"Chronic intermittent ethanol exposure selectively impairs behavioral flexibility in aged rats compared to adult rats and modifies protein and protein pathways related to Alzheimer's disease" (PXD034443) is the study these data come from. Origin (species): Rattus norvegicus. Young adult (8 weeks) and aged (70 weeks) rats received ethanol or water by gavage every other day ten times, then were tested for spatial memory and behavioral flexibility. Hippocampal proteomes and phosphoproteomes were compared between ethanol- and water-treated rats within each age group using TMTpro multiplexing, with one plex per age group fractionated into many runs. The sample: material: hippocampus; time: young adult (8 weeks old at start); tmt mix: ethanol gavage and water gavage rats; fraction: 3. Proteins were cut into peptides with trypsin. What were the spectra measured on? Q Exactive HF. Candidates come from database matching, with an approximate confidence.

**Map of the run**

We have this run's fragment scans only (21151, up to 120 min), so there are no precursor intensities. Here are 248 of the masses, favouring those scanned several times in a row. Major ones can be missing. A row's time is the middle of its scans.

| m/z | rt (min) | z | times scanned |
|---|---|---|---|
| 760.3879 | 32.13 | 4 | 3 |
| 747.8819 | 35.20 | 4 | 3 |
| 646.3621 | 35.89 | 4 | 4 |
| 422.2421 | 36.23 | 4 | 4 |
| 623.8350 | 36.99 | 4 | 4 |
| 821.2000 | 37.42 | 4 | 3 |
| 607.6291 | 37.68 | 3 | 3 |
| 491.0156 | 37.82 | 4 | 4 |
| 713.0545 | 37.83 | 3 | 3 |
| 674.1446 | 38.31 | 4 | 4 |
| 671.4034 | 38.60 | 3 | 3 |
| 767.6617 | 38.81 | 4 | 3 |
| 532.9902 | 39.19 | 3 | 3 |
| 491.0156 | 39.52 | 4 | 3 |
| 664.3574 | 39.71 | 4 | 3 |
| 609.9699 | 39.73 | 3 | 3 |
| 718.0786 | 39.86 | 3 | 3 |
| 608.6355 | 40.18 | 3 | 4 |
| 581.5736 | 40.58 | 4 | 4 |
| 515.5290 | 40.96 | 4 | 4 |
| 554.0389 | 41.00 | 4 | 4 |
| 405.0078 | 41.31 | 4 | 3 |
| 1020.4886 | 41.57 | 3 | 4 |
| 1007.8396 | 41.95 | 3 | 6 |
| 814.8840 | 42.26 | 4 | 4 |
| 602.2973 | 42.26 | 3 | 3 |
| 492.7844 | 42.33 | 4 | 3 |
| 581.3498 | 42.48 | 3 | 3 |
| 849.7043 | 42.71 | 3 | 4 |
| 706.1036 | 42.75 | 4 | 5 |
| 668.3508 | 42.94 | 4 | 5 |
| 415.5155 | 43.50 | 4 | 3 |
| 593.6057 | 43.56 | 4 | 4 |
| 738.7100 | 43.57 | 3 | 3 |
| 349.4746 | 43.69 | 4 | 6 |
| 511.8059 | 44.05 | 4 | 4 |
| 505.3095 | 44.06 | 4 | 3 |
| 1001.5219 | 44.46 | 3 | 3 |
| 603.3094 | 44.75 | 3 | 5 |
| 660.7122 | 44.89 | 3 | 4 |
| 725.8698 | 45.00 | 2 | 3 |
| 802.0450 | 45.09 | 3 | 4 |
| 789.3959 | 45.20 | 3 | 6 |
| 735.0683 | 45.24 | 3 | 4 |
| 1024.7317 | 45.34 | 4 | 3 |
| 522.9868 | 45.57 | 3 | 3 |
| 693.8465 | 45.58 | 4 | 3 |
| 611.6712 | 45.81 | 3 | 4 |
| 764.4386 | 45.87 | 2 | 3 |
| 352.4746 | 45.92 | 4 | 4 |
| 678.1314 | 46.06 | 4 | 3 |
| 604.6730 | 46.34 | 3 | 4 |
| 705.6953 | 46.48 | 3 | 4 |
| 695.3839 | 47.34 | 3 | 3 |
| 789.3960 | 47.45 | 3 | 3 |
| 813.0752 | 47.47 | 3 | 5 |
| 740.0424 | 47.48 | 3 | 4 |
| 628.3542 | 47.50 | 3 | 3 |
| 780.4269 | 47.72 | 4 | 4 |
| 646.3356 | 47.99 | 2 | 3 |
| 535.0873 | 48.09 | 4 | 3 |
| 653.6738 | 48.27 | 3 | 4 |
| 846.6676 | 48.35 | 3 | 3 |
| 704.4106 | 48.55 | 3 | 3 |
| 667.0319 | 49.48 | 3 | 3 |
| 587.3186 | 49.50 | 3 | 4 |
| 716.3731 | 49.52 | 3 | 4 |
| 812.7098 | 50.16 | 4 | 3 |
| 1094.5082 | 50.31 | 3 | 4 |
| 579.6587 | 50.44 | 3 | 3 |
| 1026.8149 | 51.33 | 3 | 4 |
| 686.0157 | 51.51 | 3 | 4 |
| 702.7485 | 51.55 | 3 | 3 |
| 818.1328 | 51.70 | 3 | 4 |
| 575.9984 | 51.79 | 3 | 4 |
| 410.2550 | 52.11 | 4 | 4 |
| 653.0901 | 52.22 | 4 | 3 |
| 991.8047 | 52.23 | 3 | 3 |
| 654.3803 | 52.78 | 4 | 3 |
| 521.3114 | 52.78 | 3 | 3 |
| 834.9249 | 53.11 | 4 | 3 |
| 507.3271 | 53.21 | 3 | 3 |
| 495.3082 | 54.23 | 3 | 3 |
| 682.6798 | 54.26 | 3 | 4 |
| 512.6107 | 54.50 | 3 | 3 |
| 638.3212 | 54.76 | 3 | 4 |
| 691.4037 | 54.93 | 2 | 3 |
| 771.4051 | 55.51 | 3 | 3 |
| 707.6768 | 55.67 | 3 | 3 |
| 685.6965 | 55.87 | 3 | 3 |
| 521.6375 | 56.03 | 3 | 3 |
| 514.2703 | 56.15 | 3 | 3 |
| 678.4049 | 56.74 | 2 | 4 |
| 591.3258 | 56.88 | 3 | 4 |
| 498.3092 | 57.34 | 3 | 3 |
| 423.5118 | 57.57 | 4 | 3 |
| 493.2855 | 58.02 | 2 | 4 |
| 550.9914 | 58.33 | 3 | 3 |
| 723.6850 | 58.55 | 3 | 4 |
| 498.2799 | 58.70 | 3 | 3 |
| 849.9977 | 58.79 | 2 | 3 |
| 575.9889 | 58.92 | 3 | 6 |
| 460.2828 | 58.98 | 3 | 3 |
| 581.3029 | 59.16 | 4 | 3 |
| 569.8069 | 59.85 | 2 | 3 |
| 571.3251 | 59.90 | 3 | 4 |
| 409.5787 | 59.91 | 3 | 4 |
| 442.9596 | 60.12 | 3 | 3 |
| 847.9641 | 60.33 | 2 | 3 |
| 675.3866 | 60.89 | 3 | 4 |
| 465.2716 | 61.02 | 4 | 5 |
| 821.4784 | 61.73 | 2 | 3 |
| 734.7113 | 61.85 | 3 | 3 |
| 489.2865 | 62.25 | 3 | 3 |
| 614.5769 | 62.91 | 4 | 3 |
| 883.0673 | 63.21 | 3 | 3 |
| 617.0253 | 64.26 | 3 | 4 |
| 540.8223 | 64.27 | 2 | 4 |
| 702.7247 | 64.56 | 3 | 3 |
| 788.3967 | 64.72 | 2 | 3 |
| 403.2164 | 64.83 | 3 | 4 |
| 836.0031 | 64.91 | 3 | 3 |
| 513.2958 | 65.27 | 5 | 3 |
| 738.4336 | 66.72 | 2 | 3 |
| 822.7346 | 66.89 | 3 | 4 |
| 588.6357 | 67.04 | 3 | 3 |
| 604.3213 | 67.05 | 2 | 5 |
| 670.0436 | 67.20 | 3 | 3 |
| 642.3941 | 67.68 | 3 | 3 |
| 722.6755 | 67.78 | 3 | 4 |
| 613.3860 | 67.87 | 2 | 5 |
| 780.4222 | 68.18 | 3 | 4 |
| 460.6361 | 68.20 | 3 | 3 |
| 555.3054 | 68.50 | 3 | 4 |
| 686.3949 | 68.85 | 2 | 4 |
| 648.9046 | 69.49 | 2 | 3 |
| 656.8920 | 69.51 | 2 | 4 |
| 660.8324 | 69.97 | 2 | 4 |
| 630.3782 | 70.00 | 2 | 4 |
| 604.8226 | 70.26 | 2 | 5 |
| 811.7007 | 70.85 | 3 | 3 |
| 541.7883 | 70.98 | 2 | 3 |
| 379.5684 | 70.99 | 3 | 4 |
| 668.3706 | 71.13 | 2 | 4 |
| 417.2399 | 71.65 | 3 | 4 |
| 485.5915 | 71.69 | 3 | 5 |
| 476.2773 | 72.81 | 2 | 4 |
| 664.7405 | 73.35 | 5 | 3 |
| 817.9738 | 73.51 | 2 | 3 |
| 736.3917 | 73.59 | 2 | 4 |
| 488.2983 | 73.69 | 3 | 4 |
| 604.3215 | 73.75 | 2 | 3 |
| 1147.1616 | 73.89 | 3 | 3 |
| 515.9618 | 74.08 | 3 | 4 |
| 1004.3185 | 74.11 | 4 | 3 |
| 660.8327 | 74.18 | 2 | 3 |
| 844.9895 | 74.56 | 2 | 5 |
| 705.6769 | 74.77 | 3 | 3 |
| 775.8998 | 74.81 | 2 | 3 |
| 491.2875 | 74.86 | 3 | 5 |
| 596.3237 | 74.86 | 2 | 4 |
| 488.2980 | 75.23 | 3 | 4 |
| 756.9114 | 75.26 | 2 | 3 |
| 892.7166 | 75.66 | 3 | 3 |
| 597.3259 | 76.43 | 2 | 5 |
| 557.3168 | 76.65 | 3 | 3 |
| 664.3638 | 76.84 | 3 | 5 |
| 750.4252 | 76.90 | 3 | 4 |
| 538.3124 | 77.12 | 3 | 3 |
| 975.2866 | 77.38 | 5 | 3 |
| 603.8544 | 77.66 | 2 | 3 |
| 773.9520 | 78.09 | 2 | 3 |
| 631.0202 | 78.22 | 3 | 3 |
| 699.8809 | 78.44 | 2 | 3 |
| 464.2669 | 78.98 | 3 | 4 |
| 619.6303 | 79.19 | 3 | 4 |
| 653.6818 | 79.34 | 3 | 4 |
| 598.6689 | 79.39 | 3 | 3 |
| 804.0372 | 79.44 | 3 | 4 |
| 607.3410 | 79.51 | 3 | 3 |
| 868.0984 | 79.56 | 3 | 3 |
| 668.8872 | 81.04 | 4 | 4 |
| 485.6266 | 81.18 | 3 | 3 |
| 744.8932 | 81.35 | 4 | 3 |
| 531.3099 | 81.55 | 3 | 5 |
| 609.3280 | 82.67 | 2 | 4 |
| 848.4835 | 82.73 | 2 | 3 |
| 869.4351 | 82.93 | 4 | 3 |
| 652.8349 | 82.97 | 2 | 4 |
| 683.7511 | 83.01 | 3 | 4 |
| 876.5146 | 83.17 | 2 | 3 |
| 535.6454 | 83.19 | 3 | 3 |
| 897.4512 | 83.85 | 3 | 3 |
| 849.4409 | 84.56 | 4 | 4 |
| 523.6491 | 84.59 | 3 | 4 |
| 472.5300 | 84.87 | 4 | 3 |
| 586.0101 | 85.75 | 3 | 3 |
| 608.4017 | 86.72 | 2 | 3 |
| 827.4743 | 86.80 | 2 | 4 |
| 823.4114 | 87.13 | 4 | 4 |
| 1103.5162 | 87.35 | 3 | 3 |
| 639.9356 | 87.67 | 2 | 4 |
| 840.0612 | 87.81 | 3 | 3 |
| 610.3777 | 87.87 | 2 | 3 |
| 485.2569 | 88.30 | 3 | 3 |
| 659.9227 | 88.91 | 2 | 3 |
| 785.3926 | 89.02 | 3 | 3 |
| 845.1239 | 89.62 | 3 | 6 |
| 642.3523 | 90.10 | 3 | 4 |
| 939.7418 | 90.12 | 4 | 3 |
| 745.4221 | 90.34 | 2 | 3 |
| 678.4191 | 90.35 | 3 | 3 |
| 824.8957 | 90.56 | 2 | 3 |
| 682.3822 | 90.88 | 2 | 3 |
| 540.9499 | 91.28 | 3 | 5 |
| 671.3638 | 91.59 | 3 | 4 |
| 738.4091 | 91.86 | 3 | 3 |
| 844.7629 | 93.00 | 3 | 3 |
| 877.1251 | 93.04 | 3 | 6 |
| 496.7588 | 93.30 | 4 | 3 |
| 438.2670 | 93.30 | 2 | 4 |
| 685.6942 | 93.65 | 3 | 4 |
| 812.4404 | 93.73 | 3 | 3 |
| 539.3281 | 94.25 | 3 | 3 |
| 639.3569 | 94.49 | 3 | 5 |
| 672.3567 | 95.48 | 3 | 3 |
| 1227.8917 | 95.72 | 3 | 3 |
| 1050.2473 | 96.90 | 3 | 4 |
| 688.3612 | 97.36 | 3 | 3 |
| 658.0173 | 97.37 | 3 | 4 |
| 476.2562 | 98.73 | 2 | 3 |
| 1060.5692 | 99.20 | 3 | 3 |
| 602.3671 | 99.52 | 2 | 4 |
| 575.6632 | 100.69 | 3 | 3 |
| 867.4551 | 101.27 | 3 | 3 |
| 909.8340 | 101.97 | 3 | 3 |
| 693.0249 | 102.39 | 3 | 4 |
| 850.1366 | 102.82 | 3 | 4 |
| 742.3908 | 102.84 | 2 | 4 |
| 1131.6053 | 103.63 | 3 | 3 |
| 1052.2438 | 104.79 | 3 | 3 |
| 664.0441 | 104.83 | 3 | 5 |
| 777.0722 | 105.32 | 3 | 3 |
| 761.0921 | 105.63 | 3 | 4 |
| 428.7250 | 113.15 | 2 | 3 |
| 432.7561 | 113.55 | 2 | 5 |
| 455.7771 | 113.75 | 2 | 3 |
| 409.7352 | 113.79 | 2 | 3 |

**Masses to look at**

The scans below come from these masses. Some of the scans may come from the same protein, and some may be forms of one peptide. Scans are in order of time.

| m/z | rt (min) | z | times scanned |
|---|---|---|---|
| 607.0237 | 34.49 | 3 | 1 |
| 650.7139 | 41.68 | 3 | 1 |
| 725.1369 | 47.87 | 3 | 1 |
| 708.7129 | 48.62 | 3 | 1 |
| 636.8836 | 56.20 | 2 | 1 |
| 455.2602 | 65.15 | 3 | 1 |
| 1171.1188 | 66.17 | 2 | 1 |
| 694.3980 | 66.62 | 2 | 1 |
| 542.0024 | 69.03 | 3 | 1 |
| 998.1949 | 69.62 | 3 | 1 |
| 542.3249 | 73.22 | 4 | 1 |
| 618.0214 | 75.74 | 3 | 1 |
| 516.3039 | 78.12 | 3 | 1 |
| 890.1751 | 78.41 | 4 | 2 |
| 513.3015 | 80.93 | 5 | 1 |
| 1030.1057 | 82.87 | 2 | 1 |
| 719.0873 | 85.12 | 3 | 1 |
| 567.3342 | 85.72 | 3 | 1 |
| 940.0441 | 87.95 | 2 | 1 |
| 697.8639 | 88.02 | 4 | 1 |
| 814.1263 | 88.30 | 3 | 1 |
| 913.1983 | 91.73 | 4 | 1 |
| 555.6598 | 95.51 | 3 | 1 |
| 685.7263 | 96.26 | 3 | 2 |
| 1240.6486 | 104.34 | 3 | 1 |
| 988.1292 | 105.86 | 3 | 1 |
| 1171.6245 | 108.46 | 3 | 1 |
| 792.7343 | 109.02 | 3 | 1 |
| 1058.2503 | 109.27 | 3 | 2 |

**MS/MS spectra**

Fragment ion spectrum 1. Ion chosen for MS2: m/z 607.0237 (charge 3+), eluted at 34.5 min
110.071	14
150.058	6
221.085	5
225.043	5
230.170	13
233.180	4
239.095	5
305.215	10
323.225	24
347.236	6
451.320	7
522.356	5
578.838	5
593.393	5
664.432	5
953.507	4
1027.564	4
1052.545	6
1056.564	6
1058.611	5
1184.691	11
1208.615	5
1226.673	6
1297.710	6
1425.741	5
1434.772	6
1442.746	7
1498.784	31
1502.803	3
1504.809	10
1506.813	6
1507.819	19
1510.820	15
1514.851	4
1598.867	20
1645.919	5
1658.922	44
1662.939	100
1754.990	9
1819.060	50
Assignment: [TMTpro]-EK[TMTpro]C[Carbamidomethyl]EAAAK[TMTpro]
Match probability: 0.90
From: Retinol dehydrogenase 13 (ENSRNOG00000062480, A0A8I6AG15)
Assigned peaks: 451.320: y1 +K[TMTpro]; 522.356: y2 +A; 593.393: y3 +A; 664.432: y4 +A; 953.507: y6 +C[Carbamidomethyl]E; 1226.673: b5; 1297.710: b6 +A; 1819.060: precursor; 305.215: cleaved tag

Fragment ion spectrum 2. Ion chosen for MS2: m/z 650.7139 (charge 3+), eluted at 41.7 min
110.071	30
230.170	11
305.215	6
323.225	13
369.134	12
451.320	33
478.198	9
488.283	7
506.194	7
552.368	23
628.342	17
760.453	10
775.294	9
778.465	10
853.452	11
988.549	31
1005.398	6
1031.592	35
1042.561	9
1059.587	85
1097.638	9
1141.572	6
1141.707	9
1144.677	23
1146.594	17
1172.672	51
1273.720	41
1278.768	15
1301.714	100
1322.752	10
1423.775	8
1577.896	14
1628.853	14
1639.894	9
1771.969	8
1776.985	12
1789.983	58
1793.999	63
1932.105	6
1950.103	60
Assignment: [TMTpro]-GR[Methyl]GSPASGALEPTK[TMTpro]
Match probability: 0.35
Other possibilities: anything else, 0.65
From: Breakpoint cluster region protein (Bcr, F1LXF1), if the peptide is right
Assigned peaks: 451.320: y1 +K[TMTpro]; 552.368: y2 +T; 778.465: y4 +EP; 988.549: b8; 1059.587: b9 +A; 1172.672: b10 +L; 1301.714: b11 +E; 760.453: y4-H2O; 1042.561: b9-NH3; 1031.592: a9; 1144.677: a10; 1273.720: a11; 305.215: cleaved tag

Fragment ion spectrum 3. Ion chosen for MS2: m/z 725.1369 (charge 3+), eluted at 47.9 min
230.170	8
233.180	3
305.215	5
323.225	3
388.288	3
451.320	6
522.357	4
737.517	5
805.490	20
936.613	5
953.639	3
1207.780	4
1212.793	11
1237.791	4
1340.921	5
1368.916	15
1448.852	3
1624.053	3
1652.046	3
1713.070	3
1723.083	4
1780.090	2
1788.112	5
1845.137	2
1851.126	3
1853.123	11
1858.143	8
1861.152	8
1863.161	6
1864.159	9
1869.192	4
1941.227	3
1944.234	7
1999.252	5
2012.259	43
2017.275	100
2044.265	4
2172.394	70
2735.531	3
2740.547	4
Assignment: [TMTpro]-K[TMTpro]AQK[TMTpro]PWAK[TMTpro]
Match probability: 0.99
From: Protein kinase C and casein kinase substrate in neurons protein 1 (Pacsin1, Q9Z0W5) (or a close relative)
Assigned peaks: 451.320: y1 +K[TMTpro]; 522.357: y2 +A; 805.490: y4 +PW; 1237.791: y5 +K[TMTpro]; 737.517: b1 +[TMTpro]-K[TMTpro]; 936.613: b3 +AQ; 1368.916: b4 +K[TMTpro]; 1652.046: b6 +PW; 1723.083: b7 +A; 1340.921: a4; 1624.053: a6; 305.215: cleaved tag

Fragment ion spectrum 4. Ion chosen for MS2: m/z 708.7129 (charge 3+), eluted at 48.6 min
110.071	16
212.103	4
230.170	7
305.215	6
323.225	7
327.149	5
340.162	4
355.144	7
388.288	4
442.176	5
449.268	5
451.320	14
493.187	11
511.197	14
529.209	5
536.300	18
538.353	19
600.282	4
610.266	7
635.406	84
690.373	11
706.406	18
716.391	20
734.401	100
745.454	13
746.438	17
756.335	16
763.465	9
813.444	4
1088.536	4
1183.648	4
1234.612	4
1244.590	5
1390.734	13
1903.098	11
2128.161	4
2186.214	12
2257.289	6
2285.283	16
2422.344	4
Assignment: [TMTpro]-GSSPTPPC[Carbamidomethyl]SSVQPSK[TMTpro]
Match probability: 0.99
From: Double-stranded RNA-binding protein Staufen homolog 2 (Stau2, Q68SB1)
Assigned peaks: 451.320: y1 +K[TMTpro]; 538.353: y2 +S; 635.406: y3 +P; 763.465: y4 +Q; 1390.734: y10; 449.268: b2 +[TMTpro]-GS; 536.300: b3 +S; 734.401: b5 +PT; 1088.536: b8 +PPC[Carbamidomethyl]; 745.454: y4-H2O; 746.438: y4-NH3; 716.391: b5-H2O; 813.444: b6-H2O; 1244.590: b10-H2O; 706.406: a5; 355.144: internal PPC[Carbamidomethyl]; 442.176: internal PPC[Carbamidomethyl]S; 529.209: internal PPC[Carbamidomethyl]SS; 305.215: cleaved tag

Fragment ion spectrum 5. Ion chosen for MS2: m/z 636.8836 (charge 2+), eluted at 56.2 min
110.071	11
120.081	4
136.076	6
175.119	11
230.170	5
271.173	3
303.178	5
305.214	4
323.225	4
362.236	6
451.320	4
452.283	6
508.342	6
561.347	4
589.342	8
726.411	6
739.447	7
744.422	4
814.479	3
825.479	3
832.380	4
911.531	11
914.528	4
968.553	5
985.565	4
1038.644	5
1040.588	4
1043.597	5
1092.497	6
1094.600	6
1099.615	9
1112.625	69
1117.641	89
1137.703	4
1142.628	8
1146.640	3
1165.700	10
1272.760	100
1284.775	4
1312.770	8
Assignment: [TMTpro]-GPPTSVAALR
Match probability: 0.90
From: Breakpoint cluster region protein (Bcr, F1LXF1)
Assigned peaks: 175.119: y1 +R; 814.479: y8; 911.531: y9 +P; 362.236: b1 +[TMTpro]-G; 744.422: b5; 914.528: b7 +VA; 985.565: b8 +A; 726.411: b5-H2O; 825.479: b6-H2O; 1272.760: precursor; 305.214: cleaved tag

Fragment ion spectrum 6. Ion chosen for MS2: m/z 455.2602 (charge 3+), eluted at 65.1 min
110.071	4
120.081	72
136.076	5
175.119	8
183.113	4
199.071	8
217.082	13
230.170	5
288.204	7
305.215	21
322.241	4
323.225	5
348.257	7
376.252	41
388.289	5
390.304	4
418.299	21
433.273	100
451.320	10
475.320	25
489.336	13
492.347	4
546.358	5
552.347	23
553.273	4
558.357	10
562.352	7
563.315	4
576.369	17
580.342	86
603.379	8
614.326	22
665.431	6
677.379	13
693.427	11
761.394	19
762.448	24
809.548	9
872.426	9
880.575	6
Assignment: [TMTpro]-AVQFGT[Dehydrated]GELR
Match probability: 0.55
Other possibilities: [TMTpro]-AVQFGTGE[Dehydrated]LR, 0.30; anything else, 0.15
From: KIF-binding protein (Kifbp, Q4G074)
Assigned peaks for the leading candidate: 175.119: y1 +R; 288.204: y2 +L; 614.326: y6; 761.394: y7 +F; 376.252: b1 +[TMTpro]-A; 475.320: b2 +V; 603.379: b3 +Q; 872.426: y8-NH3; 348.257: a1; 120.081: imm F; 305.215: cleaved tag

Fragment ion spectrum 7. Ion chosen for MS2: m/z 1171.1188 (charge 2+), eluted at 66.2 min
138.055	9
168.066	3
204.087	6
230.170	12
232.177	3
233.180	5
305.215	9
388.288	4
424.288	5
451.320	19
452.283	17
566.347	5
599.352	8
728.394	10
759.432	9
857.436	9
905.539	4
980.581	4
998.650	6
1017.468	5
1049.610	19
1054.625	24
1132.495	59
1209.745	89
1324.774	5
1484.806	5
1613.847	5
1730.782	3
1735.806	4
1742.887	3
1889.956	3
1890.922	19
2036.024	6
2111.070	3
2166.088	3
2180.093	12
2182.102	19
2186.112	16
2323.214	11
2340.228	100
Assignment: [TMTpro]-FFEEC[Carbamidomethyl]DPNK[TMTpro]DK[TMTpro]
Match probability: 0.99
From: SPARC-like protein 1 (Sparcl1, P24054)
Assigned peaks: 451.320: y1 +K[TMTpro]; 566.347: y2 +D; 998.650: y3 +K[TMTpro]; 1209.745: y5 +PN; 1324.774: y6 +D; 1484.806: y7 +C[Carbamidomethyl]; 1613.847: y8 +E; 1742.887: y9 +E; 1889.956: y10 +F; 452.283: b1 +[TMTpro]-F; 599.352: b2 +F; 728.394: b3 +E; 857.436: b4 +E; 1017.468: b5 +C[Carbamidomethyl]; 1132.495: b6 +D; 1890.922: b10; 424.288: a1; 759.432: internal DPNK[TMTpro]; 305.215: cleaved tag

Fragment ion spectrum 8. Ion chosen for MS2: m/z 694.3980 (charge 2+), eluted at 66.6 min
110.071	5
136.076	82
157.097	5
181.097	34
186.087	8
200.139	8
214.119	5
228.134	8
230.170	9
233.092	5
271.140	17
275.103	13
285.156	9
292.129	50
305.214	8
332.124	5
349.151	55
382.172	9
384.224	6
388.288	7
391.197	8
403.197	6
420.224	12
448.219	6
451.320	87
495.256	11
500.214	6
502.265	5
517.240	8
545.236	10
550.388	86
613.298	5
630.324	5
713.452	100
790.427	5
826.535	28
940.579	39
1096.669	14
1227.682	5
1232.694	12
Assignment: YQGVNLYVK[TMTpro]
Match probability: 0.99
From: Polyadenylate-binding protein 1 (Pabpc1, Q9EPH8)
Assigned peaks: 451.320: y1 +K[TMTpro]; 550.388: y2 +V; 713.452: y3 +Y; 826.535: y4 +L; 940.579: y5 +N; 1096.669: y7 +GV; 292.129: b2 +YQ; 349.151: b3 +G; 448.219: b4 +V; 275.103: b2-NH3; 332.124: b3-NH3; 545.236: b5-NH3; 420.224: a4; 157.097: internal GV; 186.087: internal QG; 200.139: internal NL-CO; 214.119: internal VN; 228.134: internal NL; 271.140: internal GVN; 285.156: internal QGV; 384.224: internal GVNL; 391.197: internal NLY; 136.076: imm Y; 305.214: cleaved tag

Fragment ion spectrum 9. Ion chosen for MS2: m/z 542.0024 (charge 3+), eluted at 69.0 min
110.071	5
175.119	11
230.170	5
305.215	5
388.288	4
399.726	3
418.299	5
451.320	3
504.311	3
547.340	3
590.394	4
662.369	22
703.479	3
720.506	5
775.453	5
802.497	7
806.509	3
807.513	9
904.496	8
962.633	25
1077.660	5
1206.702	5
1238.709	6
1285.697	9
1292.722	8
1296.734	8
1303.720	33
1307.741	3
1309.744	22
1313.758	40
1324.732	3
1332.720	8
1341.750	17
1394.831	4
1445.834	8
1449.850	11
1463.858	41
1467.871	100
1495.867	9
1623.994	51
Assignment: [TMTpro]-LEDLELK[TMTpro]R
Match probability: 0.99
From: Serine/threonine-protein phosphatase 2A 56 kDa regulatory subunit (Ppp2r5e, A0ABK0LBC2)
Assigned peaks: 175.119: y1 +R; 720.506: y3 +LK[TMTpro]; 962.633: y5 +LE; 1077.660: y6 +D; 1206.702: y7 +E; 418.299: b1 +[TMTpro]-L; 547.340: b2 +E; 662.369: b3 +D; 775.453: b4 +L; 904.496: b5 +E; 590.394: y2-NH3; 703.479: y3-NH3; 1623.994: precursor; 305.215: cleaved tag

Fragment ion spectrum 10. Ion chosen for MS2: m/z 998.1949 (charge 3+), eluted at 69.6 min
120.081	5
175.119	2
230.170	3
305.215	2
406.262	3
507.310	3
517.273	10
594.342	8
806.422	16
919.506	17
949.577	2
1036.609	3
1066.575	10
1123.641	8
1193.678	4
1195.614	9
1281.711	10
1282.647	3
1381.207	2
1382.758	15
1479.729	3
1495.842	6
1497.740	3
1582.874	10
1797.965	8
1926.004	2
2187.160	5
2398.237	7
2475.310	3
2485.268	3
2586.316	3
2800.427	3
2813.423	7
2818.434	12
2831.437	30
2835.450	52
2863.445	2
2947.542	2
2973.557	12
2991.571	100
Assignment: [TMTpro]-TTSPDLFESQSLTSASSK[TMTpro]PSSAR
Match probability: 0.99
From: Epsin-2 (Epn2, Q9Z1Z3)
Assigned peaks: 175.119: y1 +R; 517.273: y5; 949.577: y6 +K[TMTpro]; 1036.609: y7 +S; 1123.641: y8 +S; 1281.711: y10 +SA; 1382.758: y11 +T; 1495.842: y12 +L; 1582.874: y13 +S; 1797.965: y15 +SQ; 2187.160: y18 +LFE; 406.262: b1 +[TMTpro]-T; 507.310: b2 +T; 594.342: b3 +S; 806.422: b5 +PD; 919.506: b6 +L; 1066.575: b7 +F; 1195.614: b8 +E; 1282.647: b9 +S; 1497.740: b11 +QS; 1479.729: b11-H2O; 120.081: imm F; 305.215: cleaved tag

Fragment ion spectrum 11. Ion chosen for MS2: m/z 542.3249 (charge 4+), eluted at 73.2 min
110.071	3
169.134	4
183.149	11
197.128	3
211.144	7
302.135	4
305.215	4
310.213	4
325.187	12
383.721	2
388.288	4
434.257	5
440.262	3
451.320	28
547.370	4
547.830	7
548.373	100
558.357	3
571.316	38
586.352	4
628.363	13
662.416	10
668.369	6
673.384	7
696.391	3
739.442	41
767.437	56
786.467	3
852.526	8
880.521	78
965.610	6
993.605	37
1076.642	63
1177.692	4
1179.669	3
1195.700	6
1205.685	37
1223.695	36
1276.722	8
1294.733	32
Assignment: [TMTpro]-EHPVLLTEAPLNPK[TMTpro]
Match probability: 0.99
From: Actin, cytoplasmic 1 (Actb, P60711) (or a close relative)
Assigned peaks: 451.320: y1 +K[TMTpro]; 548.373: y2 +P; 662.416: y3 +N; 434.257: b1 +[TMTpro]-E; 571.316: b2 +H; 668.369: b3 +P; 767.437: b4 +V; 880.521: b5 +L; 993.605: b6 +L; 547.830: b7++ +T; 1223.695: b8 +E; 1294.733: b9 +A; 696.391: b10++ +P; 1076.642: b7-H2O; 1205.685: b8-H2O; 1276.722: b9-H2O; 739.442: a4; 852.526: a5; 965.610: a6; 1195.700: a8; 169.134: internal PV-CO; 183.149: internal PL-CO; 197.128: internal PV; 211.144: internal PL; 302.135: internal TEA; 310.213: internal PVL; 325.187: internal PLN; 110.071: imm H; 305.215: cleaved tag

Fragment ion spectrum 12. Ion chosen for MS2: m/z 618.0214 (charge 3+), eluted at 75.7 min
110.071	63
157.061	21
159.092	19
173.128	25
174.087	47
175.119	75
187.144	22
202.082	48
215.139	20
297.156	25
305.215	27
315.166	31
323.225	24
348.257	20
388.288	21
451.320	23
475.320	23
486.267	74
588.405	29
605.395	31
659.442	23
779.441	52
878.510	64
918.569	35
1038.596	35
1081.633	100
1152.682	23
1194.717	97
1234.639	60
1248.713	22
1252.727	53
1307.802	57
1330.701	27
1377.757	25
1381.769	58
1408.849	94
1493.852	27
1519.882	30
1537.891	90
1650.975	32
Assignment: NSLETLLYK[TMTpro]PVDR
Match probability: 0.99
From: Breakpoint cluster region protein (Bcr, F1LXF1)
Assigned peaks: 175.119: y1 +R; 486.267: y4 +PVD; 918.569: y5 +K[TMTpro]; 1081.633: y6 +Y; 1194.717: y7 +L; 1307.802: y8 +L; 1408.849: y9 +T; 1537.891: y10 +E; 1650.975: y11 +L; 202.082: b2 +NS; 315.166: b3 +L; 1519.882: y10-H2O; 297.156: b3-H2O; 174.087: a2; 187.144: internal TL-CO; 215.139: internal TL; 305.215: cleaved tag

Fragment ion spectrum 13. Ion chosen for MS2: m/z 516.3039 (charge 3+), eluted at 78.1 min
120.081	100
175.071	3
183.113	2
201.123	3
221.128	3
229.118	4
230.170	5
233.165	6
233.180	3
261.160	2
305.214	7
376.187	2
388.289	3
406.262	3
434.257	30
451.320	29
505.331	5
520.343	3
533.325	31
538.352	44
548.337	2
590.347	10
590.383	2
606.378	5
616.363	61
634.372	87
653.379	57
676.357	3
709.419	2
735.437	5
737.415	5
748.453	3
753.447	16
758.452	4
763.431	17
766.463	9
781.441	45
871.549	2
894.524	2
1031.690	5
Assignment: [TMTpro]-EVTFLDSK[TMTpro]
Match probability: 0.99
From: Inverted formin 2 (Inf2, A0ABK0LVR6)
Assigned peaks: 451.320: y1 +K[TMTpro]; 538.352: y2 +S; 653.379: y3 +D; 766.463: y4 +L; 434.257: b1 +[TMTpro]-E; 533.325: b2 +V; 634.372: b3 +T; 781.441: b4 +F; 894.524: b5 +L; 520.343: y2-H2O; 748.453: y4-H2O; 616.363: b3-H2O; 763.431: b4-H2O; 406.262: a1; 505.331: a2; 606.378: a3; 753.447: a4; 183.113: internal VT-H2O; 201.123: internal VT; 229.118: internal LD; 233.165: internal FL-CO; 261.160: internal FL; 376.187: internal FLD; 120.081: imm F; 305.214: cleaved tag

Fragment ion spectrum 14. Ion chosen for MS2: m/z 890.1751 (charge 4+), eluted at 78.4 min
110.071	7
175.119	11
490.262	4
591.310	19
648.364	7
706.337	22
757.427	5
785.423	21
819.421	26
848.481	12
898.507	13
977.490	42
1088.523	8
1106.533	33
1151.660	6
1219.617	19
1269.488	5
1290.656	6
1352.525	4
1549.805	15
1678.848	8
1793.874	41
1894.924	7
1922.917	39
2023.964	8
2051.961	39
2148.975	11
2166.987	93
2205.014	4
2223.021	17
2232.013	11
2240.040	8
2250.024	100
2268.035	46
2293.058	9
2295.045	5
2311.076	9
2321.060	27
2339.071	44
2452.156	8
Assignment: [TMTpro]-GQGTHLPRPGEDEDEEDTALESALDTSLDR
Match probability: 0.99
From: Inverted formin 2 (Inf2, A0ABK0LVR6)
Assigned peaks: 175.119: y1 +R; 490.262: y4 +SLD; 591.310: y5 +T; 706.337: y6 +D; 819.421: y7 +L; 977.490: y9 +SA; 1106.533: y10 +E; 1219.617: y11 +L; 1290.656: y12 +A; 648.364: b4; 785.423: b5 +H; 898.507: b6 +L; 1151.660: b8 +PR; 1549.805: b12; 1678.848: b13 +E; 1793.874: b14 +D; 1922.917: b15 +E; 2051.961: b16 +E; 2166.987: b17 +D; 2268.035: b18 +T; 2339.071: b19 +A; 2452.156: b20 +L; 1088.523: y10-H2O; 2148.975: b17-H2O; 2250.024: b18-H2O; 2321.060: b19-H2O; 757.427: a5; 1894.924: a15; 2023.964: a16; 2240.040: a18; 2311.076: a19; 110.071: imm H

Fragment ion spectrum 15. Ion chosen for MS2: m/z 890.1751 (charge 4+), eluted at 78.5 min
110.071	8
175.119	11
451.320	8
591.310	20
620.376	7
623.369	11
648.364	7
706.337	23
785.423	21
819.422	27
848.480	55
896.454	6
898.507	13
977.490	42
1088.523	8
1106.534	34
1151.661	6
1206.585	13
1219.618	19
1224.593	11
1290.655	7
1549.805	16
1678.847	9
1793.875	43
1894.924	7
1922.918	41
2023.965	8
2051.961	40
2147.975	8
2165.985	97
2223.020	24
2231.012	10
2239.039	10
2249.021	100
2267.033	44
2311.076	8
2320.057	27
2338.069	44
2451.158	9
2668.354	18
Same precursor as scan 14 and at about the same time. Shared peaks include that scan's y1, y5, y6, y7, y9, y10, y11 and y12.
Assignment: [TMTpro]-GQGTHLPRPGEDEDEEDTALESALDTSLDR
Match probability: 0.99
From: Inverted formin 2 (Inf2, A0ABK0LVR6)
Assigned peaks: 175.119: y1 +R; 591.310: y5; 706.337: y6 +D; 819.422: y7 +L; 977.490: y9 +SA; 1106.534: y10 +E; 1219.618: y11 +L; 1290.655: y12 +A; 648.364: b4; 785.423: b5 +H; 898.507: b6 +L; 1151.661: b8 +PR; 1549.805: b12; 1678.847: b13 +E; 1793.875: b14 +D; 1922.918: b15 +E; 2051.961: b16 +E; 1088.523: y10-H2O; 1894.924: a15; 2023.965: a16; 110.071: imm H

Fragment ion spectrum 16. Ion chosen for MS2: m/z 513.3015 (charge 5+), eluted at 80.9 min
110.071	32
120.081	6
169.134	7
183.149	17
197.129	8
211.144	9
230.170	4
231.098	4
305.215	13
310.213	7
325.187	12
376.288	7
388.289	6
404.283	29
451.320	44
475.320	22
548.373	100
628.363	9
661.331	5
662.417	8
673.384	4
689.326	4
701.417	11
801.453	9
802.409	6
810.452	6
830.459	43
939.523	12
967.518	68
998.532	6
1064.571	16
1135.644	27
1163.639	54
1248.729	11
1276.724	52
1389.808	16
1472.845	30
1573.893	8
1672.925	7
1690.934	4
Against scan 11, the neutral mass is about 396.20 Da heavier. Recurring here: that scan's y1, y2 and y3. Moved by the same mass: scan 11's b1 to 830.459 (b5 here), b2 to 967.518 (b6 here), b3 to 1064.571 (b7 here), b4 to 1163.639 (b8 here), b5 to 1276.724 (b9 here).
Assignment: [TMTpro]-VAPEEHPVLLTEAPLNPK[TMTpro]
Match probability: 0.99
From: Actin, cytoplasmic 1 (Actb, P60711) (or a close relative)
Assigned peaks: 451.320: y1 +K[TMTpro]; 548.373: y2 +P; 662.417: y3 +N; 404.283: b1 +[TMTpro]-V; 475.320: b2 +A; 701.417: b4 +PE; 830.459: b5 +E; 967.518: b6 +H; 1064.571: b7 +P; 1163.639: b8 +V; 1276.724: b9 +L; 1389.808: b10 +L; 810.452: b12++ +TE; 1690.934: b13 +A; 1472.845: b11-H2O; 801.453: b12-H2O++; 1672.925: b13-H2O; 376.288: a1; 939.523: a6; 1135.644: a8; 1248.729: a9; 169.134: internal PV-CO; 183.149: internal PL-CO; 197.129: internal PV; 211.144: internal PL; 231.098: internal TE; 310.213: internal PVL; 325.187: internal PLN; 689.326: internal PEEHPV; 110.071: imm H; 305.215: cleaved tag

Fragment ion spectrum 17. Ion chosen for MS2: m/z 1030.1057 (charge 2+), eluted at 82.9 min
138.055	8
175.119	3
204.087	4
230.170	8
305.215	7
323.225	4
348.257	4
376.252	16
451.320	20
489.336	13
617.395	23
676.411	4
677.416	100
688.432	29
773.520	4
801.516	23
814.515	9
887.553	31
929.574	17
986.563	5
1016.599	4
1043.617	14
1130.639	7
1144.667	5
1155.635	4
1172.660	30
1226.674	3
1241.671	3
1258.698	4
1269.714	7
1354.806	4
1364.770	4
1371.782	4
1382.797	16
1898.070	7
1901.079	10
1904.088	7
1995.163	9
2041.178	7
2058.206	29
Assignment: [TMTpro]-ALQALQNEPIPEK[TMTpro]
Match probability: 0.99
From: Double-stranded RNA-binding protein Staufen homolog 2 (Stau2, Q68SB1)
Assigned peaks: 451.320: y1 +K[TMTpro]; 677.416: y3 +PE; 887.553: y5 +PI; 1016.599: y6 +E; 1130.639: y7 +N; 1258.698: y8 +Q; 1371.782: y9 +L; 376.252: b1 +[TMTpro]-A; 489.336: b2 +L; 617.395: b3 +Q; 688.432: b4 +A; 801.516: b5 +L; 929.574: b6 +Q; 1043.617: b7 +N; 1172.660: b8 +E; 1269.714: b9 +P; 1382.797: b10 +I; 1241.671: y8-NH3; 1155.635: b8-NH3; 348.257: a1; 773.520: a5; 1144.667: a8; 1354.806: a10; 305.215: cleaved tag

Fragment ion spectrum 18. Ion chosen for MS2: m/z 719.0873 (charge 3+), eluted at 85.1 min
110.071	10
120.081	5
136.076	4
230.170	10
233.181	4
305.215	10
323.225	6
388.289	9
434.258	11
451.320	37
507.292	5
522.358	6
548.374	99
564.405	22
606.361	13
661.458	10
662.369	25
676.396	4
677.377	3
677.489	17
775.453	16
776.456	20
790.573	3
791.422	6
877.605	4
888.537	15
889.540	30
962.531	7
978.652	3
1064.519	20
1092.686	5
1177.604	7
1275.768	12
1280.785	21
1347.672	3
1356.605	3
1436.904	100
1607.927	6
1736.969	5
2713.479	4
Assignment: NK[TMTpro]EDSADITSILLK[TMTpro]
Match probability: 0.99
From: E3 ubiquitin-protein ligase HACE1 (Hace1, D3ZBM7)
Assigned peaks: 451.320: y1 +K[TMTpro]; 564.405: y2 +L; 677.489: y3 +L; 790.573: y4 +I; 877.605: y5 +S; 978.652: y6 +T; 676.396: b3 +NK[TMTpro]E; 791.422: b4 +D; 1064.519: b7 +SAD; 1177.604: b8 +I; 1347.672: b10-H2O; 677.377: internal K[TMTpro]ED; 305.215: cleaved tag

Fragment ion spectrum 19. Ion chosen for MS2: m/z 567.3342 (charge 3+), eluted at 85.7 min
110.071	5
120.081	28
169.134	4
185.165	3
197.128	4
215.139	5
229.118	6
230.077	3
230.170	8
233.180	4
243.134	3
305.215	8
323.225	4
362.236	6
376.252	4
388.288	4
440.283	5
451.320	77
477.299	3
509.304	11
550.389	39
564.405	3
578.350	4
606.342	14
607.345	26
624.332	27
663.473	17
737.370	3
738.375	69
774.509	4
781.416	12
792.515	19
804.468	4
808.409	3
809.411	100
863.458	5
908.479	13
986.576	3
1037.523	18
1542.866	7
Assignment: [TMTpro]-GFDNAVELVK[TMTpro]
Match probability: 0.99
From: FYVE, RhoGEF and PH domain-containing protein 4 (Fgd4, O88387)
Assigned peaks: 451.320: y1 +K[TMTpro]; 550.389: y2 +V; 663.473: y3 +L; 792.515: y4 +E; 362.236: b1 +[TMTpro]-G; 509.304: b2 +F; 624.332: b3 +D; 738.375: b4 +N; 809.411: b5 +A; 908.479: b6 +V; 1037.523: b7 +E; 774.509: y4-H2O; 781.416: a5; 215.139: internal EL-CO; 229.118: internal VE; 230.077: internal DN; 243.134: internal EL; 120.081: imm F; 305.215: cleaved tag

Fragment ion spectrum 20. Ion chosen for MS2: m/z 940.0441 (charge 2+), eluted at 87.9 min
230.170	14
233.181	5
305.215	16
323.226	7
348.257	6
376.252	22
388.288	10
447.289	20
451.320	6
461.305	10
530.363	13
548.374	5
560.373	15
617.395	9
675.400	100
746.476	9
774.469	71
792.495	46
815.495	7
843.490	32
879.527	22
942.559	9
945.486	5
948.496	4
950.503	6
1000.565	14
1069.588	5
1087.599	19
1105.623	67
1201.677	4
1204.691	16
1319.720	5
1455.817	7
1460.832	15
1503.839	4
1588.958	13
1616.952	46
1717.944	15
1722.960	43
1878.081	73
Assignment: [TMTpro]-AALDVPESPK[TMTpro]PF
Match probability: 0.99
From: Trafficking protein particle complex subunit 12 (Trappc12, D3ZE49)
Assigned peaks: 792.495: y4; 879.527: y5 +S; 1105.623: y7 +PE; 1204.691: y8 +V; 1319.720: y9 +D; 1503.839: y11 +AL; 376.252: b1 +[TMTpro]-A; 447.289: b2 +A; 560.373: b3 +L; 675.400: b4 +D; 774.469: b5 +V; 1000.565: b7 +PE; 1087.599: b8 +S; 1616.952: b10 +PK[TMTpro]; 1069.588: b8-H2O; 348.257: a1; 746.476: a5; 1588.958: a10; 530.363: internal PK[TMTpro]; 617.395: internal SPK[TMTpro]; 843.490: internal PESPK[TMTpro]; 305.215: cleaved tag

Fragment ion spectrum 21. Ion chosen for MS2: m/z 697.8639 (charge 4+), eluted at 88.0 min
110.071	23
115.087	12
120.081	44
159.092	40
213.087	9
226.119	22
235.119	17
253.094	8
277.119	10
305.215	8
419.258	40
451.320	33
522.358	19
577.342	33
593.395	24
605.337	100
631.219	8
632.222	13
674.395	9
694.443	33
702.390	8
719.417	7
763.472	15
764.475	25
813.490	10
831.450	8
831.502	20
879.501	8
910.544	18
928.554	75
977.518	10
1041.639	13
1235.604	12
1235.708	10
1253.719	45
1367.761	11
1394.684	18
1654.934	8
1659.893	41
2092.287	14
Assignment: [TMTpro]-NWPQFEEWNPDLPHTAAK[TMTpro]
Match probability: 0.99
From: Protein kinase C and casein kinase substrate in neurons protein 1 (Pacsin1, Q9Z0W5)
Assigned peaks: 451.320: y1 +K[TMTpro]; 522.358: y2 +A; 593.395: y3 +A; 694.443: y4 +T; 831.502: y5 +H; 928.554: y6 +P; 1041.639: y7 +L; 1253.719: y9 +PD; 1367.761: y10 +N; 419.258: b1 +[TMTpro]-N; 605.337: b2 +W; 702.390: b3 +P; 977.518: b5 +QF; 1235.604: b7 +EE; 813.490: y5-H2O; 910.544: y6-H2O; 1235.708: y9-H2O; 577.342: a2; 674.395: a3; 213.087: internal PD; 226.119: internal PQ; 235.119: internal PH; 277.119: internal FE; 110.071: imm H; 120.081: imm F; 159.092: imm W; 305.215: cleaved tag

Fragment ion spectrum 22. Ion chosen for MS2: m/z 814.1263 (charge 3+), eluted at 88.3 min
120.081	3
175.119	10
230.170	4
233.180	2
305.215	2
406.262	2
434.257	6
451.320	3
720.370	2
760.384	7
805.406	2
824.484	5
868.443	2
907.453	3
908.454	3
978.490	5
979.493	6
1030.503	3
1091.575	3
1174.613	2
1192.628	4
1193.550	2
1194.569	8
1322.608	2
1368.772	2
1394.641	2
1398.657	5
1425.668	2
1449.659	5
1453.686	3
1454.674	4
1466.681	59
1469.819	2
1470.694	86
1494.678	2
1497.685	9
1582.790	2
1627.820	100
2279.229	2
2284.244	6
Assignment: [TMTpro]-IK[TMTpro]EEMETFPEK[TMTpro]F
Match probability: 0.90
From: Proteasome assembly chaperone 4 (Psmg4, F7F2U9)
Assigned peaks: 824.484: y4; 1368.772: b6; 1469.819: b7 +T; 120.081: imm F; 305.215: cleaved tag
Another precursor seems to contribute: [TMTpro]-EYYFAITMER (2+, m/z 813.91): 175.119: y1; 720.370: y6; 760.384: b3; 907.453: b4; 978.490: b5; 1030.503: y8; 1091.575: b6; 1192.628: b7

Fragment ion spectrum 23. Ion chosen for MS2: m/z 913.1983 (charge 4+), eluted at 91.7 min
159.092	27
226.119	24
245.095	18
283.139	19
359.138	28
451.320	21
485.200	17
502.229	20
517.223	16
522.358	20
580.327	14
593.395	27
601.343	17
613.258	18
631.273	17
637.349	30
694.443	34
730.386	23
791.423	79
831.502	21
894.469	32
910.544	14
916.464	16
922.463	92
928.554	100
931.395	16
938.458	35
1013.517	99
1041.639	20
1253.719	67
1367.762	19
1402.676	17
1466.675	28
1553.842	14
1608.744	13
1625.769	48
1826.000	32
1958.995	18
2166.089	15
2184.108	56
Relative to scan 21, the neutral mass is about 861.34 Da heavier. Recurring here: scan 21's y2, y3, y4, y5, y6, y7, y9 and y10. Shifted by that mass: scan 21's b2 to 1466.675 (b11 here).
Assignment: [TMTpro]-STSGPGMPM[Oxidation]NWPQFEEWNPDLPHTAAK[TMTpro]
Match probability: 0.80
Other possibilities: [TMTpro]-STSGPGM[Oxidation]PMNWPQFEEWNPDLPHTAAK[TMTpro], 0.15
From: Protein kinase C and casein kinase substrate in neurons protein 1 (Pacsin1, Q9Z0W5)
Assigned peaks for the leading candidate: 451.320: y1 +K[TMTpro]; 522.358: y2 +A; 593.395: y3 +A; 694.443: y4 +T; 831.502: y5 +H; 928.554: y6 +P; 1041.639: y7 +L; 1253.719: y9 +PD; 1367.762: y10 +N; 1553.842: y11 +W; 1958.995: y14 +FEE; 2184.108: y16 +PQ; 580.327: b3 +[TMTpro]-STS; 637.349: b4 +G; 791.423: b6 +PG; 922.463: b7 +M; 1466.675: b11; 910.544: y6-H2O; 2166.089: y16-H2O; 1402.676: b11-CH4SO; 894.469: a7; 226.119: internal PQ; 245.095: internal PM[Oxidation]; 359.138: internal PM[Oxidation]N; 502.229: internal PQFE; 631.273: internal PQFEE; 159.092: imm W

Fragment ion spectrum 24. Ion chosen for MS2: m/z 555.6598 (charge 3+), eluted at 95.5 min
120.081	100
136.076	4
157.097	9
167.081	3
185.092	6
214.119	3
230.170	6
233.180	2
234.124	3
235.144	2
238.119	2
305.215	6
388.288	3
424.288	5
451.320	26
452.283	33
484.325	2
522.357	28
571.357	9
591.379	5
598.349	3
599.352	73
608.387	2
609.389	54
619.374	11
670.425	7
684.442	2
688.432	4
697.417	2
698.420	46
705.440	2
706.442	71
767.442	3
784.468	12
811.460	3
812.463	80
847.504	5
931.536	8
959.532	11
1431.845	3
Assignment: [TMTpro]-FFVNFPSAK[TMTpro]
Match probability: 0.99
From: Cytoglobin (Cygb, Q921A4)
Assigned peaks: 451.320: y1 +K[TMTpro]; 522.357: y2 +A; 609.389: y3 +S; 706.442: y4 +P; 452.283: b1 +[TMTpro]-F; 599.352: b2 +F; 698.420: b3 +V; 812.463: b4 +N; 959.532: b5 +F; 591.379: y3-H2O; 688.432: y4-H2O; 598.349: y8-H2O++; 424.288: a1; 571.357: a2; 670.425: a3; 784.468: a4; 931.536: a5; 157.097: internal PS-CO; 167.081: internal PS-H2O; 185.092: internal PS; 214.119: internal VN; 120.081: imm F; 305.215: cleaved tag

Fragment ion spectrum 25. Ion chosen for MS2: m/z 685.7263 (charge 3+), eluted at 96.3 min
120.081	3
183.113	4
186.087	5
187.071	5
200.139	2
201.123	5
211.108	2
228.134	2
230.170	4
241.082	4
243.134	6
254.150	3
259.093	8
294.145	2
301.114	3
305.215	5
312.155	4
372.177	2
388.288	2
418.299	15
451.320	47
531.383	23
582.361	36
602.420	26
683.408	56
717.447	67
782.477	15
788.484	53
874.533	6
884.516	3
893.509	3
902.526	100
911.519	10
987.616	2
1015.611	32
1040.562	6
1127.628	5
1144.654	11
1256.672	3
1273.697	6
Assignment: [TMTpro]-LLADANLEEVTMK[TMTpro]
Match probability: 0.99
From: Protein DEK (Dek, Q6AXS3)
Assigned peaks: 451.320: y1 +K[TMTpro]; 582.361: y2 +M; 683.408: y3 +T; 782.477: y4 +V; 911.519: y5 +E; 1040.562: y6 +E; 418.299: b1 +[TMTpro]-L; 531.383: b2 +L; 602.420: b3 +A; 717.447: b4 +D; 788.484: b5 +A; 902.526: b6 +N; 1015.611: b7 +L; 1144.654: b8 +E; 1273.697: b9 +E; 893.509: y5-H2O; 884.516: b6-H2O; 1127.628: b8-NH3; 1256.672: b9-NH3; 874.533: a6; 987.616: a7; 183.113: internal VT-H2O; 186.087: internal AN; 187.071: internal AD; 200.139: internal NL-CO; 201.123: internal VT; 228.134: internal NL; 241.082: internal EE-H2O; 243.134: internal LE; 259.093: internal EE; 301.114: internal DAN; 372.177: internal LEE; 305.215: cleaved tag

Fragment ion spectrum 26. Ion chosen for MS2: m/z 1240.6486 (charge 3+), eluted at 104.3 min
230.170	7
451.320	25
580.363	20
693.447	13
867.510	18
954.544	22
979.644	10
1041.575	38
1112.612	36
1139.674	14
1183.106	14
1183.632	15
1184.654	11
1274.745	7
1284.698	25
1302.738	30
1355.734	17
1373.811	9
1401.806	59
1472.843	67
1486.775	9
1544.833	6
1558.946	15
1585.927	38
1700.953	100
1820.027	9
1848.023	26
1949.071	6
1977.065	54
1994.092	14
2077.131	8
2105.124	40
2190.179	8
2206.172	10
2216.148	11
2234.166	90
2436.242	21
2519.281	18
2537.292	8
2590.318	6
Assignment: [TMTpro]-EK[TMTpro]LC[Carbamidomethyl]YVALDFEQEMATAASSSSLEK[TMTpro]
Match probability: 0.99
From: Actin, cytoplasmic 1 (Actb, P60711) (or a close relative)
Assigned peaks: 451.320: y1 +K[TMTpro]; 580.363: y2 +E; 693.447: y3 +L; 867.510: y5 +SS; 954.544: y6 +S; 1041.575: y7 +S; 1112.612: y8 +A; 1284.698: y10 +TA; 1355.734: y11 +A; 1486.775: y12 +M; 979.644: b3 +[TMTpro]-EK[TMTpro]L; 1139.674: b4 +C[Carbamidomethyl]; 1302.738: b5 +Y; 1401.806: b6 +V; 1472.843: b7 +A; 1585.927: b8 +L; 1700.953: b9 +D; 1848.023: b10 +F; 1977.065: b11 +E; 2105.124: b12 +Q; 2234.166: b13 +E; 1183.106: b14++ +M; 2436.242: b15 +A; 2537.292: b16 +T; 2216.148: b13-H2O; 2519.281: b16-H2O; 2590.318: b17-H2O; 1274.745: a5; 1373.811: a6; 1820.027: a10; 1949.071: a11; 2077.131: a12; 2206.172: a13

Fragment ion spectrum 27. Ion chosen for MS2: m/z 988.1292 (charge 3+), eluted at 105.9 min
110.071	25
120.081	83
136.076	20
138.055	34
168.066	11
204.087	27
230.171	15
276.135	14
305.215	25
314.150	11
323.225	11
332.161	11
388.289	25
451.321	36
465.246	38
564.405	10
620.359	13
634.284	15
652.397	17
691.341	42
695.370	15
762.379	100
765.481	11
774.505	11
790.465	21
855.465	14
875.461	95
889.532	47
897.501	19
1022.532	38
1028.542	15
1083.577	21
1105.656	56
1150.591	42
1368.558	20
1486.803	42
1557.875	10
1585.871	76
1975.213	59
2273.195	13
Assignment: [TMTpro]-C[Carbamidomethyl]PEALFQPSFLGMESC[Carbamidomethyl]GIHETTF
Match probability: 0.90
From: Actin, cytoplasmic 1 (Actb, P60711) (or a close relative)
Assigned peaks: 634.284: y5; 1368.558: y12; 465.246: b1 +[TMTpro]-C[Carbamidomethyl]; 691.341: b3 +PE; 762.379: b4 +A; 875.461: b5 +L; 1022.532: b6 +F; 1150.591: b7 +Q; 276.135: internal FQ; 314.150: internal PSF-H2O; 332.161: internal PSF; 110.071: imm H; 120.081: imm F; 305.215: cleaved tag

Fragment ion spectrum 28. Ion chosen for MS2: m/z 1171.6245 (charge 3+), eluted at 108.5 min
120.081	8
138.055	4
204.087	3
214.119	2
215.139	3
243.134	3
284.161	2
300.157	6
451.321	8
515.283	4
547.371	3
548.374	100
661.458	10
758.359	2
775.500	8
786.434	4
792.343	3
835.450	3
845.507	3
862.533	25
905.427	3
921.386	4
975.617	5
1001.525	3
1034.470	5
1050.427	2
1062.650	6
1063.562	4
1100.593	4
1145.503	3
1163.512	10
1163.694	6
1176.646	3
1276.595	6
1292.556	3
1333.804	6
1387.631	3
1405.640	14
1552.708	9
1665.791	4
Assignment: IEGLTDEFEELEFLSTINVGLTSISNLPK[TMTpro]
Match probability: 0.99
From: Acidic leucine-rich nuclear phosphoprotein 32 family member A (Anp32a, P49911)
Assigned peaks: 451.321: y1 +K[TMTpro]; 548.374: y2 +P; 661.458: y3 +L; 775.500: y4 +N; 862.533: y5 +S; 975.617: y6 +I; 1062.650: y7 +S; 1163.694: y8 +T; 1333.804: y10 +GL; 243.134: b2 +IE; 300.157: b3 +G; 758.359: b7; 905.427: b8 +F; 1034.470: b9 +E; 1163.512: b10 +E; 1276.595: b11 +L; 1405.640: b12 +E; 1552.708: b13 +F; 1665.791: b14 +L; 845.507: y5-NH3; 1145.503: b10-H2O; 1387.631: b12-H2O; 215.139: a2; 214.119: internal NV; 120.081: imm F

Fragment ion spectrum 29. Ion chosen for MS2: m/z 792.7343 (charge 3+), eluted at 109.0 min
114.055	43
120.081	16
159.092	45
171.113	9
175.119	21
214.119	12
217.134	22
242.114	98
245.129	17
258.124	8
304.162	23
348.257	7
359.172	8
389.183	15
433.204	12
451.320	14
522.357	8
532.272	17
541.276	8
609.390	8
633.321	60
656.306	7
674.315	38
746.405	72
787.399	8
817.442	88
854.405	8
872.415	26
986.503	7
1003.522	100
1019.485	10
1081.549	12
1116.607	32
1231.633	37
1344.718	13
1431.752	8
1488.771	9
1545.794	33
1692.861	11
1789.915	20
Assignment: [Acetyl]-AQFPTPFGGSLDIWAITVEER
Match probability: 0.99
From: Intersectin-1 (Itsn1, Q9WVE9)
Assigned peaks: 175.119: y1 +R; 304.162: y2 +E; 433.204: y3 +E; 532.272: y4 +V; 633.321: y5 +T; 746.405: y6 +I; 817.442: y7 +A; 1003.522: y8 +W; 1116.607: y9 +I; 1231.633: y10 +D; 1344.718: y11 +L; 1431.752: y12 +S; 1488.771: y13 +G; 1545.794: y14 +G; 1692.861: y15 +F; 1789.915: y16 +P; 114.055: b1 +[Acetyl]-A; 242.114: b2 +Q; 389.183: b3 +F; 258.124: y4-NH3++; 986.503: y8-NH3; 214.119: a2; 217.134: internal FP-CO; 245.129: internal FP; 359.172: internal PFGG; 120.081: imm F; 159.092: imm W

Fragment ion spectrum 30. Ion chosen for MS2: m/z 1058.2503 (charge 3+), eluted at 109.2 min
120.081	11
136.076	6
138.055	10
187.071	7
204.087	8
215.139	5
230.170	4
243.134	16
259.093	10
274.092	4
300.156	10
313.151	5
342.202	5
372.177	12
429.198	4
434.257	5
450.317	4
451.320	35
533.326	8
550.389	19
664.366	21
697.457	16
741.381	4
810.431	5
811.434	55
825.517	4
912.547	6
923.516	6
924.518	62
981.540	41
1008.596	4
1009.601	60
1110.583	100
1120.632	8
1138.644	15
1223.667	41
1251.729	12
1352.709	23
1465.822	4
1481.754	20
Assignment: [TMTpro]-EVMFLGELEEILDVIEPSQFVK[TMTpro]
Match probability: 0.99
From: Serine/threonine-protein phosphatase 2A 56 kDa regulatory subunit (Ppp2r5e, A0ABK0LBC2)
Assigned peaks: 451.320: y1 +K[TMTpro]; 550.389: y2 +V; 697.457: y3 +F; 825.517: y4 +Q; 912.547: y5 +S; 1009.601: y6 +P; 1138.644: y7 +E; 1251.729: y8 +I; 1465.822: y10 +DV; 434.257: b1 +[TMTpro]-E; 533.326: b2 +V; 664.366: b3 +M; 811.434: b4 +F; 924.518: b5 +L; 981.540: b6 +G; 1110.583: b7 +E; 1223.667: b8 +L; 1352.709: b9 +E; 1481.754: b10 +E; 1120.632: y7-H2O; 187.071: internal GE; 215.139: internal EL-CO; 243.134: internal EL; 259.093: internal EE; 300.156: internal LGE; 313.151: internal PSQ; 342.202: internal ILD; 372.177: internal ELE; 429.198: internal GELE; 120.081: imm F

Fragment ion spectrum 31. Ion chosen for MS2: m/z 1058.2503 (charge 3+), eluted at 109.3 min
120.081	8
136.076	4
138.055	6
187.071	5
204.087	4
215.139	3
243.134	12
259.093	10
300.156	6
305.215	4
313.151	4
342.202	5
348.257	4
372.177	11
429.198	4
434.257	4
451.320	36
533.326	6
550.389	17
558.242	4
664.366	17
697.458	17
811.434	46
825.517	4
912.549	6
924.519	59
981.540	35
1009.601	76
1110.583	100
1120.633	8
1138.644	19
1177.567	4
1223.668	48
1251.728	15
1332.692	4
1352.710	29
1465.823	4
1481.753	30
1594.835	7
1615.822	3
Same precursor as scan 30 and at about the same time. Recurring here: scan 30's y2, y3, y4, y5, y6, y7, y8 and y10.
Assignment: [TMTpro]-EVMFLGELEEILDVIEPSQFVK[TMTpro]
Match probability: 0.99
From: Serine/threonine-protein phosphatase 2A 56 kDa regulatory subunit (Ppp2r5e, A0ABK0LBC2)
Assigned peaks: 451.320: y1 +K[TMTpro]; 550.389: y2 +V; 697.458: y3 +F; 825.517: y4 +Q; 912.549: y5 +S; 1009.601: y6 +P; 1138.644: y7 +E; 1251.728: y8 +I; 1465.823: y10 +DV; 434.257: b1 +[TMTpro]-E; 533.326: b2 +V; 664.366: b3 +M; 811.434: b4 +F; 924.519: b5 +L; 981.540: b6 +G; 1110.583: b7 +E; 1223.668: b8 +L; 1352.710: b9 +E; 1481.753: b10 +E; 1594.835: b11 +I; 1120.633: y7-H2O; 187.071: internal GE; 215.139: internal EL-CO; 243.134: internal EL; 259.093: internal EE; 300.156: internal LGE; 313.151: internal PSQ; 342.202: internal ILD; 372.177: internal ELE; 429.198: internal GELE; 120.081: imm F; 305.215: cleaved tag

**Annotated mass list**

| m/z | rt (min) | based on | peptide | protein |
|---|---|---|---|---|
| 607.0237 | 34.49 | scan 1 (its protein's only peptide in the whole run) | [TMTpro]-EK[TMTpro]C[Carbamidomethyl]EAAAK[TMTpro] | Retinol dehydrogenase 13 (A0A8I6AG15) (rests on one peptide) |
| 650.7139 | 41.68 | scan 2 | [TMTpro]-GR[Methyl]GSPASGALEPTK[TMTpro] (only a guess) | Bcr, if the peptide is right |
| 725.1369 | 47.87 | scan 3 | [TMTpro]-K[TMTpro]AQK[TMTpro]PWAK[TMTpro] | Pacsin1 (or a close relative) |
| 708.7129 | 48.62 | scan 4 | [TMTpro]-GSSPTPPC[Carbamidomethyl]SSVQPSK[TMTpro] | Stau2 |
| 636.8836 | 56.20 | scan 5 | [TMTpro]-GPPTSVAALR | Bcr |
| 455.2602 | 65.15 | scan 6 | [TMTpro]-AVQFGT[Dehydrated]GELR (site uncertain) | Kifbp |
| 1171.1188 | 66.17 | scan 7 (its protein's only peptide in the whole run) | [TMTpro]-FFEEC[Carbamidomethyl]DPNK[TMTpro]DK[TMTpro] | Sparcl1 (rests on one peptide) |
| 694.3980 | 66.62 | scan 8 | YQGVNLYVK[TMTpro] | Pabpc1 |
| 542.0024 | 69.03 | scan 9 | [TMTpro]-LEDLELK[TMTpro]R | Ppp2r5e |
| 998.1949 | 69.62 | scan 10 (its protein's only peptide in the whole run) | [TMTpro]-TTSPDLFESQSLTSASSK[TMTpro]PSSAR | Epn2 (rests on one peptide) |
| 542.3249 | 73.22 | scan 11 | [TMTpro]-EHPVLLTEAPLNPK[TMTpro] | Actb (or a close relative) |
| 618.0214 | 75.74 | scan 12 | NSLETLLYK[TMTpro]PVDR | Bcr |
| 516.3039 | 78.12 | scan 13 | [TMTpro]-EVTFLDSK[TMTpro] | Inf2 |
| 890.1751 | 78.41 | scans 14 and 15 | [TMTpro]-GQGTHLPRPGEDEDEEDTALESALDTSLDR | Inf2 |
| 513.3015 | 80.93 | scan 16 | [TMTpro]-VAPEEHPVLLTEAPLNPK[TMTpro] | Actb (or a close relative) |
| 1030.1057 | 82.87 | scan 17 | [TMTpro]-ALQALQNEPIPEK[TMTpro] | Stau2 |
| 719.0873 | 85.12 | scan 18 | NK[TMTpro]EDSADITSILLK[TMTpro] | Hace1 |
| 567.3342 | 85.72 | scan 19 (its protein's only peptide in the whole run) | [TMTpro]-GFDNAVELVK[TMTpro] | Fgd4 (rests on one peptide) |
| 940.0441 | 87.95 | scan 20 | [TMTpro]-AALDVPESPK[TMTpro]PF | Trappc12 |
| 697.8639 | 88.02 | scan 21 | [TMTpro]-NWPQFEEWNPDLPHTAAK[TMTpro] | Pacsin1 |
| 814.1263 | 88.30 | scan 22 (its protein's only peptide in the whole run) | [TMTpro]-IK[TMTpro]EEMETFPEK[TMTpro]F | Psmg4 (rests on one peptide) |
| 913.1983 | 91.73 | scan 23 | [TMTpro]-STSGPGMPM[Oxidation]NWPQFEEWNPDLPHTAAK[TMTpro] (site uncertain) | Pacsin1 |
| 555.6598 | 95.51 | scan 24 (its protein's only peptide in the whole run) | [TMTpro]-FFVNFPSAK[TMTpro] | Cygb (rests on one peptide) |
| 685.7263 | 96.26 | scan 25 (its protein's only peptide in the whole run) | [TMTpro]-LLADANLEEVTMK[TMTpro] | Dek (rests on one peptide) |
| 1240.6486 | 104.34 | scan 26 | [TMTpro]-EK[TMTpro]LC[Carbamidomethyl]YVALDFEQEMATAASSSSLEK[TMTpro] | Actb (or a close relative) |
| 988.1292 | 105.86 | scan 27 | [TMTpro]-C[Carbamidomethyl]PEALFQPSFLGMESC[Carbamidomethyl]GIHETTF | Actb (or a close relative) |
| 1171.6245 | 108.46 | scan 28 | IEGLTDEFEELEFLSTINVGLTSISNLPK[TMTpro] | Anp32a |
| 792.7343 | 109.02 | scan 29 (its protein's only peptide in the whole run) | [Acetyl]-AQFPTPFGGSLDIWAITVEER | Itsn1 (rests on one peptide) |
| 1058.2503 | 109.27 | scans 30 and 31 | [TMTpro]-EVMFLGELEEILDVIEPSQFVK[TMTpro] | Ppp2r5e |

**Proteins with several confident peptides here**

- Scans 3, 21 and 23: 3 peptides of Protein kinase C and casein kinase substrate in neurons protein 1 (Pacsin1, Q9Z0W5). These scans cover residues 138-145 and 286-312 of its 441 residues. 1 of the peptides could also come from a close relative.
- Scans 4 and 17: 2 peptides of Double-stranded RNA-binding protein Staufen homolog 2 (Stau2, Q68SB1). These scans cover residues 175-187 and 485-499 of its 571 residues.
- Scans 5 and 12: 2 peptides of Breakpoint cluster region protein (Bcr, F1LXF1). These scans cover residues 146-155 and 636-648 of its 1270 residues. Scan 2 may belong here too.
- Scans 9, 30 and 31: 2 peptides of Serine/threonine-protein phosphatase 2A 56 kDa regulatory subunit (Ppp2r5e, A0ABK0LBC2). These scans cover residues 318-339 and 450-457 of its 496 residues.
- Scans 11, 16, 26 and 27: 4 peptides of Actin, cytoplasmic 1 (Actb, P60711). These scans cover residues 96-113, 214-238 and 257-279 of its 375 residues. Each could also come from a close relative.
- Scans 13, 14 and 15: 2 peptides of Inverted formin 2 (Inf2, A0ABK0LVR6). These scans cover residues 676-683 and 1199-1228 of its 1286 residues.